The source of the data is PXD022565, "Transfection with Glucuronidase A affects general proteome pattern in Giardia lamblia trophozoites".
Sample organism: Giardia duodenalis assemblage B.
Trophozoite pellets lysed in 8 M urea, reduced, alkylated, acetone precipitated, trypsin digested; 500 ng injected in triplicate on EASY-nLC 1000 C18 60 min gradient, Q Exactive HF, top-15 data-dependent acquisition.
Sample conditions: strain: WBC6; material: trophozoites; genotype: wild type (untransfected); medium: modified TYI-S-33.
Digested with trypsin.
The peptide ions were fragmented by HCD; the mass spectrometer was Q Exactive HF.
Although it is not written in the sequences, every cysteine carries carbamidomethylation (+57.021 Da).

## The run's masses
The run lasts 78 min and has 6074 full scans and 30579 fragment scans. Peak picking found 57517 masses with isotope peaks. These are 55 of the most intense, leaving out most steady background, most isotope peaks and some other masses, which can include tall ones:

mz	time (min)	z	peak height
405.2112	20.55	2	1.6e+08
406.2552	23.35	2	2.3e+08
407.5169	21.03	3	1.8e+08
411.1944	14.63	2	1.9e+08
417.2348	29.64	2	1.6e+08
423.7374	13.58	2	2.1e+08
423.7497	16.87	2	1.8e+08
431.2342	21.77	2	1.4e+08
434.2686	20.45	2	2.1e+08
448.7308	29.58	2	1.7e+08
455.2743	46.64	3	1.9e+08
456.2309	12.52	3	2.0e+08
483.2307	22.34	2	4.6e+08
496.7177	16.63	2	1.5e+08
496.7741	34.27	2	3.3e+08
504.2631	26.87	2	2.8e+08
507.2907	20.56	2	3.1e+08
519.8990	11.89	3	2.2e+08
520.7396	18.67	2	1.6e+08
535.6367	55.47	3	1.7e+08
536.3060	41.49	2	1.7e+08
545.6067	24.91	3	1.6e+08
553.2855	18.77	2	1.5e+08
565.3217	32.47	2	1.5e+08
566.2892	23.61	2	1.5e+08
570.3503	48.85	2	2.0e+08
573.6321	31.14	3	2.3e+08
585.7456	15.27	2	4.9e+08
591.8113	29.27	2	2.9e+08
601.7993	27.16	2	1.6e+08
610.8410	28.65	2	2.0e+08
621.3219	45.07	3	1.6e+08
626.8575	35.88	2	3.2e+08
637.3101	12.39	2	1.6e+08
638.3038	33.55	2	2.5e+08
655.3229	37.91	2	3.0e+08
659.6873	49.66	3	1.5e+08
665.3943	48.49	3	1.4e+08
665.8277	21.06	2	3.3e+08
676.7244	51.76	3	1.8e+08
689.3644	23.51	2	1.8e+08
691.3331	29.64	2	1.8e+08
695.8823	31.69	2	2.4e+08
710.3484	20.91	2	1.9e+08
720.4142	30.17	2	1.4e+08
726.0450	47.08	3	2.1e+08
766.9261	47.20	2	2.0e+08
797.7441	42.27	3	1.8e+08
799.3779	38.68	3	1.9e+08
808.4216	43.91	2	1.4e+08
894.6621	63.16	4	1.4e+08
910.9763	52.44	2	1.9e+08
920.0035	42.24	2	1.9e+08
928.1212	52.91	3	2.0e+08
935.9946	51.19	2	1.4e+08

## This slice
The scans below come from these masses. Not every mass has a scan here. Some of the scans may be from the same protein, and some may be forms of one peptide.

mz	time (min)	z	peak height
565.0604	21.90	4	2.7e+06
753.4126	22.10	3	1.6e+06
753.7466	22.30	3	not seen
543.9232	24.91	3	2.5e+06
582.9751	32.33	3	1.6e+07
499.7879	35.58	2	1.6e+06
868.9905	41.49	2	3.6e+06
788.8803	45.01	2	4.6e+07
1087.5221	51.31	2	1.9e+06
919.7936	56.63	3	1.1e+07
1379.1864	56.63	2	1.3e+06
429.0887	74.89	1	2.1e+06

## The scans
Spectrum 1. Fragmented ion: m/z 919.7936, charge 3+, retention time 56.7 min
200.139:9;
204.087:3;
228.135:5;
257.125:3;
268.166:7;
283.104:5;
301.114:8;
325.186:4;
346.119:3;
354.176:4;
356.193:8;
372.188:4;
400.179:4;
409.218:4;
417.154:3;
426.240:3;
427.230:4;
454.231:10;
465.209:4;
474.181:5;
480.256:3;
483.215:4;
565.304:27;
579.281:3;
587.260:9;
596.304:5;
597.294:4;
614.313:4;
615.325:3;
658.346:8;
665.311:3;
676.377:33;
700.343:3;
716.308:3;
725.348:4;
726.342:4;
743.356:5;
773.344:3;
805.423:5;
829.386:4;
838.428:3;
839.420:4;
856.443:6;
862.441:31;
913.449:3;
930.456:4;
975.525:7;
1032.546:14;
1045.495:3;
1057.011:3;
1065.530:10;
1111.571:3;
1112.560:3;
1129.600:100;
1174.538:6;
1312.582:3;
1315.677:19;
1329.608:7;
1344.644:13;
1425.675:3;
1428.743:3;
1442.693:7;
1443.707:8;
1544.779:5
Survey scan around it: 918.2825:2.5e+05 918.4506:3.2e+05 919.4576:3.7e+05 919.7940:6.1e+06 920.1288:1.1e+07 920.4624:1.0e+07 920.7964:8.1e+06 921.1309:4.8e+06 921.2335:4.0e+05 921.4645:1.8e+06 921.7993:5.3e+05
Interpreted peaks: 409.22: y3; 480.26: y4; 676.38: y6; 805.42: y7; 862.44: y8; 975.53: y9; 1032.55: y10; 1129.60: y11; 565.30: y11++; 1315.68: y12; 658.35: y12++; 301.11: b3; 400.18: b4; 614.31: b6; 743.36: b7; 856.44: b8; 1329.61: b12; 1442.69: b13; 283.10: b3-H2O; 483.22: b5-H2O; 596.30: b6-H2O; 725.35: b7-H2O; 838.43: b8-H2O; 839.42: b8-NH3; 1312.58: b12-NH3; 1425.68: b13-NH3; 372.19: a4; 257.13: QQ internal; 268.17: PGL internal; 325.19: PGLG internal; 346.12: GCQ internal; 417.15: CQQ internal; 454.23: PGLGE internal
Candidates:
* EGNVTLELGCQQIWPGLGEPVASFR: secure, 99%
Probably co-isolated: NLQATTPLNNFTVGIEDDVTHMSLK (3+), giving 228.14: b2; 356.19: b3; 427.23: b4; 615.33: y5; 1045.50: y9; 1174.54: y10; 1344.64: y12; 1443.71: y13

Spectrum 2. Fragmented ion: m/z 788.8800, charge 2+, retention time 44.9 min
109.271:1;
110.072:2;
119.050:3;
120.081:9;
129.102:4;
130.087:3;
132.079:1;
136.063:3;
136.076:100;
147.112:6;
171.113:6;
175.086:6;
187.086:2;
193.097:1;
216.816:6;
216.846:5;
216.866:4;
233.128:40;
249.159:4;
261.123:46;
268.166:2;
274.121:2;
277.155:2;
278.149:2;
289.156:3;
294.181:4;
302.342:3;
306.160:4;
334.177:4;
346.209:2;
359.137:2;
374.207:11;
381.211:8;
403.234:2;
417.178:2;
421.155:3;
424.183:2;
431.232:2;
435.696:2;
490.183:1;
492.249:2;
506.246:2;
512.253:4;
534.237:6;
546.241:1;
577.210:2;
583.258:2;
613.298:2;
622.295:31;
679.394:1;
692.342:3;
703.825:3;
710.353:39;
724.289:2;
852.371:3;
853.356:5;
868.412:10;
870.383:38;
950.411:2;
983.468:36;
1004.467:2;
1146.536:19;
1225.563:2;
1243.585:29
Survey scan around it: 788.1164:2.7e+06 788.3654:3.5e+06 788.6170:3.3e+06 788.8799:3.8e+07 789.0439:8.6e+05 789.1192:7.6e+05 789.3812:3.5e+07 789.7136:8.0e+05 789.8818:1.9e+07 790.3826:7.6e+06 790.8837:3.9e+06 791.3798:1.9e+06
Interpreted peaks: 147.11: y1; 294.18: y2; 381.21: y3; 512.25: y4; 613.30: y5; 710.35: y6; 870.38: y7; 435.70: y7++; 983.47: y8; 1146.54: y9; 1243.59: y10; 622.30: y10++; 703.83: y11++; 171.11: b2; 334.18: b3; 431.23: b4; 129.10: y1-H2O; 130.09: y1-NH3; 277.16: y2-NH3; 692.34: y6-H2O; 852.37: y7-H2O; 853.36: y7-NH3; 1225.56: y10-H2O; 403.23: a4; 233.13: YP-CO internal; 261.12: YP internal; 274.12: IC internal; 359.14: CPT internal; 374.21: PYI internal; 417.18: PTMS internal; 424.18: YPY internal; 534.24: PYIC internal; 120.08: immonium F; 136.08: immonium Y
Candidates:
* LGYPYICPTMSFK: secure, 99%

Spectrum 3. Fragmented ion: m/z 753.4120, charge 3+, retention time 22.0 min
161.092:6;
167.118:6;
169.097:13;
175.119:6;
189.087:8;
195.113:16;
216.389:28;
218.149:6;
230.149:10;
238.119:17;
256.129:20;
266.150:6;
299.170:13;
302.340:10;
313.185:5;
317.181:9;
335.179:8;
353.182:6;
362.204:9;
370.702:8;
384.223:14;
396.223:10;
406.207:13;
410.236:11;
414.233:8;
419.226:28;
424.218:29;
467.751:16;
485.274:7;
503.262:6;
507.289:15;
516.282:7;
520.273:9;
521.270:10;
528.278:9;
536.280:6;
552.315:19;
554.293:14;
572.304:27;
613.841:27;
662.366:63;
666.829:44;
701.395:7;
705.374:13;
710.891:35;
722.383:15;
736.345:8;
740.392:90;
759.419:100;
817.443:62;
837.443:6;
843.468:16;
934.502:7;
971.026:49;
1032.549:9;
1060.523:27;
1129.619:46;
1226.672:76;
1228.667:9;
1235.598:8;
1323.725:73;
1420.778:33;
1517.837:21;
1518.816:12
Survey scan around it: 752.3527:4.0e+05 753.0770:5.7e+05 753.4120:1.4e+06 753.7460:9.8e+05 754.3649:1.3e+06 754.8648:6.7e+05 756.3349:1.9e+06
Interpreted peaks: 218.15: y2; 362.20: y4; 520.27: y6; 817.44: y9; 1129.62: y12; 1226.67: y13; 613.84: y13++; 1323.73: y14; 662.37: y14++; 1420.78: y15; 710.89: y15++; 1517.84: y16; 759.42: y16++; 843.47: y18++; 971.03: y21++; 189.09: b2; 317.18: b3; 414.23: b4; 572.30: b6; 335.18: b7++; 740.39: b8; 370.70: b8++; 837.44: b9; 419.23: b9++; 934.50: b10; 467.75: b10++; 516.28: b11++; 299.17: b3-H2O; 396.22: b4-H2O; 554.29: b6-H2O; 722.38: b8-H2O; 161.09: a2; 167.12: PP-CO internal; 169.10: AP internal; 195.11: PP internal; 230.15: TK internal; 238.12: PSA-H2O internal; 256.13: PSA internal; 266.15: PAP internal; 313.19: KPS internal; 353.18: PSAP internal; 384.22: KPSA internal; 424.22: PSAPA internal; 507.29: PPPSK internal; 521.27: PSAPAP internal
Candidates:
* STKPSAPAPPPPPSKPTVSASGAK picked at isotope +1: secure, 99%

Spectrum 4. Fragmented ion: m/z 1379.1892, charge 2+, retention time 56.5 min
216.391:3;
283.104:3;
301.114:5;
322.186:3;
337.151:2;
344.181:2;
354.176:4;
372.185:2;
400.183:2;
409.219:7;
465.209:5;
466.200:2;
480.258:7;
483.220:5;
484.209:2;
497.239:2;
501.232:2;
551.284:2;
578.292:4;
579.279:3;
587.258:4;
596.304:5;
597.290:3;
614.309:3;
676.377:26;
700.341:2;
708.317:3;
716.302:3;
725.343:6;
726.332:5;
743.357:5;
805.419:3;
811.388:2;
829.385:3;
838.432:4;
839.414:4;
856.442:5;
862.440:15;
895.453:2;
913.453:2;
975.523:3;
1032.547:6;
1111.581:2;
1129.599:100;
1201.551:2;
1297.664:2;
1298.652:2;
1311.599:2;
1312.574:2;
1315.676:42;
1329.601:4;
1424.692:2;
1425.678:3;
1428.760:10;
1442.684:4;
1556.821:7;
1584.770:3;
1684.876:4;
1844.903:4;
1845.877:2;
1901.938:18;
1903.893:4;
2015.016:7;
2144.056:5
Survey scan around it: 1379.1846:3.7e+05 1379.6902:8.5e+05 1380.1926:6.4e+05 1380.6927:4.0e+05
The same neutral mass as scan 1, at another charge and at about the same time. Recurring here: scan 1's y4, y6, y7, y8, y9, y10, y11 and y12.
Interpreted peaks: 322.19: y2; 409.22: y3; 480.26: y4; 676.38: y6; 805.42: y7; 862.44: y8; 975.52: y9; 1032.55: y10; 1129.60: y11; 1315.68: y12; 1428.76: y13; 1556.82: y14; 1684.88: y15; 1844.90: y16; 1901.94: y17; 2015.02: y18; 2144.06: y19; 301.11: b3; 400.18: b4; 501.23: b5; 614.31: b6; 743.36: b7; 856.44: b8; 913.45: b9; 1201.55: b11; 1329.60: b12; 1442.68: b13; 1111.58: y11-H2O; 1297.66: y12-H2O; 1298.65: y12-NH3; 283.10: b3-H2O; 483.22: b5-H2O; 596.30: b6-H2O; 597.29: b6-NH3; 725.34: b7-H2O; 726.33: b7-NH3; 838.43: b8-H2O; 839.41: b8-NH3; 895.45: b9-H2O; 1311.60: b12-H2O; 1312.57: b12-NH3; 1424.69: b13-H2O; 1425.68: b13-NH3; 372.19: a4; 344.18: TLE internal; 551.28: PGLGEP internal
Candidates:
* EGNVTLELGCQQIWPGLGEPVASFR: secure, 99%

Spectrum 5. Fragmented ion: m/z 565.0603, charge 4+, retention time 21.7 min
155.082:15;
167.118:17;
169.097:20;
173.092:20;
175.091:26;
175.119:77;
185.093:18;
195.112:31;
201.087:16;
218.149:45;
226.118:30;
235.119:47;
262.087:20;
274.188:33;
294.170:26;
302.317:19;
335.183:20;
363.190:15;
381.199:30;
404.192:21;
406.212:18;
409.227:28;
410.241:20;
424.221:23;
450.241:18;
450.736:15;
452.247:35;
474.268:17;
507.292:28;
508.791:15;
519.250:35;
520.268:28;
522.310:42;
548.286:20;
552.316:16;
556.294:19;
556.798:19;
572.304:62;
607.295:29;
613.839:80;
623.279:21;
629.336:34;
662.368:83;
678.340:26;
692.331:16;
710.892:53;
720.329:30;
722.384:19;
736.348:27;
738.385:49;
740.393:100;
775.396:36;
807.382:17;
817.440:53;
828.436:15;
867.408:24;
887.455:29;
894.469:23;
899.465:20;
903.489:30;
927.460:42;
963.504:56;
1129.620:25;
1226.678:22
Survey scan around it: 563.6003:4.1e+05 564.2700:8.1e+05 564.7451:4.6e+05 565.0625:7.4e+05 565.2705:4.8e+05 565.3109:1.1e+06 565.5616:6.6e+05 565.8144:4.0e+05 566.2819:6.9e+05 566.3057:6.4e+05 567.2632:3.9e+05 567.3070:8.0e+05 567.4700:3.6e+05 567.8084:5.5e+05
Interpreted peaks: 218.15: y2; 520.27: y6; 817.44: y9; 409.23: y9++; 1129.62: y12; 1226.68: y13; 613.84: y13++; 662.37: y14++; 710.89: y15++; 474.27: y15+++; 572.30: b6; 335.18: b7++; 740.39: b8; 173.09: y4-NH3++; 556.80: y12-NH3++; 722.38: b8-H2O; 556.29: b12-NH3++; 410.24: PPSK internal; 424.22: PSAPA internal; 507.29: PPPSK internal
Candidates:
* STKPSAPAPPPPPSKPTVSASGAK: probable, 90%

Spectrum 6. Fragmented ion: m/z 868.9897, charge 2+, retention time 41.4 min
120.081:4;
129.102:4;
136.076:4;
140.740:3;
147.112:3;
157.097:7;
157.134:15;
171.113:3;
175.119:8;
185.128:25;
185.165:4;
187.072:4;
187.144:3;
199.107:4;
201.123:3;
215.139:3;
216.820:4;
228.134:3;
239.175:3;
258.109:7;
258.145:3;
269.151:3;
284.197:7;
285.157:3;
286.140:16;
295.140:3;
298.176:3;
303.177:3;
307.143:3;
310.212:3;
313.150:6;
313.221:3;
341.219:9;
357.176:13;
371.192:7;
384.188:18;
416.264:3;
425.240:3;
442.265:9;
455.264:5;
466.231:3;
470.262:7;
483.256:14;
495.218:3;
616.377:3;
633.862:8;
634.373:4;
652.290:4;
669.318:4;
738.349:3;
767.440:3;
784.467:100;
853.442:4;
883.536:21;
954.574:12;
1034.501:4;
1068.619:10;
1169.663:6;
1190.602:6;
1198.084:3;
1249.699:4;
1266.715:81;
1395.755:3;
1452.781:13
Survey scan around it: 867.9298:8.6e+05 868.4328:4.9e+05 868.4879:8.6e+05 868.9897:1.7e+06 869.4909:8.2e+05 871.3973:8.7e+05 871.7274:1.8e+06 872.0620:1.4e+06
Interpreted peaks: 175.12: y1; 303.18: y2; 416.26: y3; 616.38: y5; 784.47: y7; 883.54: y8; 954.57: y9; 1068.62: y10; 1169.66: y11; 1266.72: y12; 633.86: y12++; 1395.76: y13; 1452.78: y14; 185.13: b2; 284.20: b3; 341.22: b4; 470.26: b5; 853.44: b9; 767.44: y7-NH3; 1249.70: y12-NH3; 1190.60: b13-NH3; 157.13: a2; 313.22: a4; 442.27: a5; 129.10: VG-CO internal; 157.10: VG internal; 171.11: AV internal; 187.07: GE internal; 199.11: PT internal; 201.12: SL internal; 285.16: NAV internal; 286.14: VGE internal; 295.14: PTN-H2O internal; 313.15: PTN internal; 384.19: PTNA internal; 483.26: PTNAV internal
Candidates:
* AIVGEPTNAVPASLLQR picked at isotope +1: secure, 99%

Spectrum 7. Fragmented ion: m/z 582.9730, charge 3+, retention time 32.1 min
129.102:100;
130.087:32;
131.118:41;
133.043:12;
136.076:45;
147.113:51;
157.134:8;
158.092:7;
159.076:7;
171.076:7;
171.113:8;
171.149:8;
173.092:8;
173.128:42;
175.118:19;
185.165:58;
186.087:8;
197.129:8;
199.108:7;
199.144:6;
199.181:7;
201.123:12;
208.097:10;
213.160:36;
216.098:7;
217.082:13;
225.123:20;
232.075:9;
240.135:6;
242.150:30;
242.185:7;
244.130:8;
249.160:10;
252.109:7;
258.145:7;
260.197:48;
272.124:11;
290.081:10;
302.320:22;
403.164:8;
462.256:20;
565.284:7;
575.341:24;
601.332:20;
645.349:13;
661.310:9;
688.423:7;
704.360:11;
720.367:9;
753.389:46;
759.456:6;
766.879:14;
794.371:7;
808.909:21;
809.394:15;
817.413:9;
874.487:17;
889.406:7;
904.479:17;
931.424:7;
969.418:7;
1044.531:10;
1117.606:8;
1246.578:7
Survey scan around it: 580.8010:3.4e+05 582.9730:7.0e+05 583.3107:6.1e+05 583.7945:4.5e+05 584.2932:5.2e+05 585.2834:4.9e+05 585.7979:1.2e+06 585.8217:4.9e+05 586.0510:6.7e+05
Interpreted peaks: 147.11: y1; 260.20: y2; 462.26: y4; 575.34: y5; 688.42: y6; 759.46: y7; 874.49: y8; 1117.61: y10; 645.35: y12++; 753.39: y14++; 817.41: y15++; 242.15: b2; 129.10: y1-H2O; 130.09: y1-NH3; 242.19: y2-H2O; 808.91: y15-NH3++; 225.12: b2-NH3
Candidates:
* LQSETADKDAIISDLK: secure, 99%

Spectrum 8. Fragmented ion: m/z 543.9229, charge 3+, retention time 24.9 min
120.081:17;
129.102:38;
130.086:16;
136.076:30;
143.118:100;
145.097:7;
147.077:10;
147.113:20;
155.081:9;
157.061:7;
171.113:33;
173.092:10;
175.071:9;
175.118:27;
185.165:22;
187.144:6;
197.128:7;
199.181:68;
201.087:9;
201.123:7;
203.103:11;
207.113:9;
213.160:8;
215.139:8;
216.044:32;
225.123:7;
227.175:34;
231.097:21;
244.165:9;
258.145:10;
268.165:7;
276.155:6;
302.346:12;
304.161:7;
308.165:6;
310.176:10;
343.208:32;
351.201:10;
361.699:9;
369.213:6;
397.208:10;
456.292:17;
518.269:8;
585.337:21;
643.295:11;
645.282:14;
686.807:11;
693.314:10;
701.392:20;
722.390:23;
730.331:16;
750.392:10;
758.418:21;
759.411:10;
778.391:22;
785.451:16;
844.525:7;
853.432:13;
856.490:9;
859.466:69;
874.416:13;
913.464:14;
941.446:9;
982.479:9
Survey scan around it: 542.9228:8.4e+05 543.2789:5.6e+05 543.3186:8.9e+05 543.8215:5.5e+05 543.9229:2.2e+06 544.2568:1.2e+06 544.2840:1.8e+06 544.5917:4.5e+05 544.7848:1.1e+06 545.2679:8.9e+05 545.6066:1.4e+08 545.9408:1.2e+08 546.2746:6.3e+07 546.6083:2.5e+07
Interpreted peaks: 175.12: y1; 343.21: y3; 456.29: y4; 585.34: y5; 722.39: y6; 361.70: y6++; 853.43: y7; 982.48: y8; 643.30: y11++; 686.81: y12++; 730.33: y13++; 171.11: b2; 258.15: b3; 143.12: a2
Candidates:
* GLSSSDTEMHELPAR: secure, 99%

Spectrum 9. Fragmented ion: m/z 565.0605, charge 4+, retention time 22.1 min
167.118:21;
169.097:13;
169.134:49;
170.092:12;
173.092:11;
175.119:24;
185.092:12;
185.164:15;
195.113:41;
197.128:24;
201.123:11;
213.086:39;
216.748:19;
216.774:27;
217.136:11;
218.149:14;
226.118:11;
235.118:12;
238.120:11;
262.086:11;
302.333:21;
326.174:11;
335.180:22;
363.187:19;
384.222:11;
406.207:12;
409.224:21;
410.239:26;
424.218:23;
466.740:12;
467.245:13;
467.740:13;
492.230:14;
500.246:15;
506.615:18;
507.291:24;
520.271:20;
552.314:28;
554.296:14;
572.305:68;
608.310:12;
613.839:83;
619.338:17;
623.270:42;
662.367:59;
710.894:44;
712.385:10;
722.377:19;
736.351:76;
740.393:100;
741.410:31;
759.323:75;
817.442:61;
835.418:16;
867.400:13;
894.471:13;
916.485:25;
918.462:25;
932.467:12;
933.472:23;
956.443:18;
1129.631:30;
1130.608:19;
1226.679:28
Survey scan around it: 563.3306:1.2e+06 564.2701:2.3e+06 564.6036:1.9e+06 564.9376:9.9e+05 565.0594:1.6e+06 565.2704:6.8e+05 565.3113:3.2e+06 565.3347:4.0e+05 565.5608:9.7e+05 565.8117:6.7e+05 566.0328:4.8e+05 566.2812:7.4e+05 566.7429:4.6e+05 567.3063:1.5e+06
Same precursor as scan 5 and at about the same time. Recurring here: that scan's y6, y9, y9++, y12, y13, y13++, y14++ and y15++.
Interpreted peaks: 218.15: y2; 520.27: y6; 619.34: y7; 817.44: y9; 409.22: y9++; 1129.63: y12; 1226.68: y13; 613.84: y13++; 662.37: y14++; 710.89: y15++; 506.62: y16+++; 572.31: b6; 335.18: b7++; 740.39: b8; 201.12: y2-NH3; 173.09: y4-NH3++; 554.30: b6-H2O; 326.17: b7-H2O++; 722.38: b8-H2O; 916.49: b10-H2O; 712.39: b15-NH3++; 167.12: PP-CO internal; 169.10: AP internal; 185.09: PS internal; 195.11: PP internal; 384.22: KPSA internal; 410.24: PPSK internal; 424.22: PSAPA internal; 507.29: PPPSK internal
Candidates:
* STKPSAPAPPPPPSKPTVSASGAK: probable, 90%

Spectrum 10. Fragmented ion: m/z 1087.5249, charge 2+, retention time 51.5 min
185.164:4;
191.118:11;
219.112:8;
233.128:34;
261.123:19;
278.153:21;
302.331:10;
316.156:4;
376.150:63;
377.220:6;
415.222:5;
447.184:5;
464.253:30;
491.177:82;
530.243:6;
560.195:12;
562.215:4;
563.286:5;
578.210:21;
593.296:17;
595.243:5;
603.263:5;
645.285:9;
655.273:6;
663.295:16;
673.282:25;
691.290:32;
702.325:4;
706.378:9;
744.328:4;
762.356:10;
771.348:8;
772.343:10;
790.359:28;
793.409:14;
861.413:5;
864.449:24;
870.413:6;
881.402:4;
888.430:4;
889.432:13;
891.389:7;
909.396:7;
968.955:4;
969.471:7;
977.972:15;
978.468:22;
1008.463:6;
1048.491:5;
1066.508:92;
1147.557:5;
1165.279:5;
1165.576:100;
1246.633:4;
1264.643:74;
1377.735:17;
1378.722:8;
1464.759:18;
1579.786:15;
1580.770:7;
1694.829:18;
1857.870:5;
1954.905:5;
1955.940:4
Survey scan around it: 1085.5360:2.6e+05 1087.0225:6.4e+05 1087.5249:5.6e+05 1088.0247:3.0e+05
Interpreted peaks: 278.15: y2; 377.22: y3; 464.25: y4; 593.30: y5; 706.38: y6; 793.41: y7; 864.45: y8; 1066.51: y10; 1165.58: y11; 1264.64: y12; 1377.74: y13; 1464.76: y14; 1579.79: y15; 1694.83: y16; 1857.87: y17; 1954.91: y18; 977.97: y18++; 219.11: b2; 909.40: b8; 1008.46: b9; 261.12: y2-NH3; 1048.49: y10-H2O; 1147.56: y11-H2O; 1246.63: y12-H2O; 968.96: y18-H2O++; 891.39: b8-H2O; 191.12: a2; 881.40: a8; 376.15: PYD internal; 415.22: DSLV internal; 447.18: APYD internal; 491.18: PYDD internal; 578.21: PYDDS internal; 691.29: PYDDSL internal; 978.47: y18++ isotope
Candidates:
* FAPYDDSLVVSDASLESVMK picked at isotope +1: secure, 99%

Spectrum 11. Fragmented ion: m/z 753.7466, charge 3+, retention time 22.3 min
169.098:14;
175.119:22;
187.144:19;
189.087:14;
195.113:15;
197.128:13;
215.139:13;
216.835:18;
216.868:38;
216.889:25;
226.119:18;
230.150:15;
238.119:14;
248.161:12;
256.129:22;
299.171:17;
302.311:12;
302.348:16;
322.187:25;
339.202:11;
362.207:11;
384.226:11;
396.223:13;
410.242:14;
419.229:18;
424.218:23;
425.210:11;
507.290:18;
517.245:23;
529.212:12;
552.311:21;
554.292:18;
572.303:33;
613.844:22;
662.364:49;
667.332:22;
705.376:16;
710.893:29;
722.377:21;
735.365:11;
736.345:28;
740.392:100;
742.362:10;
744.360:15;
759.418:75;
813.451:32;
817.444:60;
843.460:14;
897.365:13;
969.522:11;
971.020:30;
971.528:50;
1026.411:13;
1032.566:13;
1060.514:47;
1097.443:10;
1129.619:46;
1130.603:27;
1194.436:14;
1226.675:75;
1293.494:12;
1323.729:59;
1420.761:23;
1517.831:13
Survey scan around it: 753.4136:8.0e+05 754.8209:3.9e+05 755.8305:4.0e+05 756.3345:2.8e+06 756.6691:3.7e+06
Interpreted peaks: 362.21: y4; 817.44: y9; 1032.57: y11; 1129.62: y12; 1226.68: y13; 613.84: y13++; 1323.73: y14; 662.36: y14++; 1420.76: y15; 710.89: y15++; 1517.83: y16; 759.42: y16++; 843.46: y18++; 971.02: y21++; 189.09: b2; 572.30: b6; 740.39: b8; 419.23: b9++; 299.17: b3-H2O; 396.22: b4-H2O; 554.29: b6-H2O; 722.38: b8-H2O; 169.10: AP internal; 195.11: PP internal; 230.15: TK internal; 238.12: PSA-H2O internal; 256.13: PSA internal; 384.23: KPSA internal; 410.24: PPSK internal; 424.22: PSAPA internal; 507.29: PPPSK internal; 971.53: y21++ isotope
Candidates:
* STKPSAPAPPPPPSKPTVSASGAK picked at isotope +2: probable, 90%

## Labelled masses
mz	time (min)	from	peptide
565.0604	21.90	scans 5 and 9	STKPSAPAPPPPPSKPTVSASGAK
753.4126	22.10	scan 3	STKPSAPAPPPPPSKPTVSASGAK picked at isotope +1
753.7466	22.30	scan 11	STKPSAPAPPPPPSKPTVSASGAK picked at isotope +2
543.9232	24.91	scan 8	GLSSSDTEMHELPAR
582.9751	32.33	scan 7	LQSETADKDAIISDLK
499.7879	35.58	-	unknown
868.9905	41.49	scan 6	AIVGEPTNAVPASLLQR picked at isotope +1
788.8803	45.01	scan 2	LGYPYICPTMSFK
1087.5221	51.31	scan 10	FAPYDDSLVVSDASLESVMK picked at isotope +1
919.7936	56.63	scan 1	EGNVTLELGCQQIWPGLGEPVASFR
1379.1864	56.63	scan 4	EGNVTLELGCQQIWPGLGEPVASFR
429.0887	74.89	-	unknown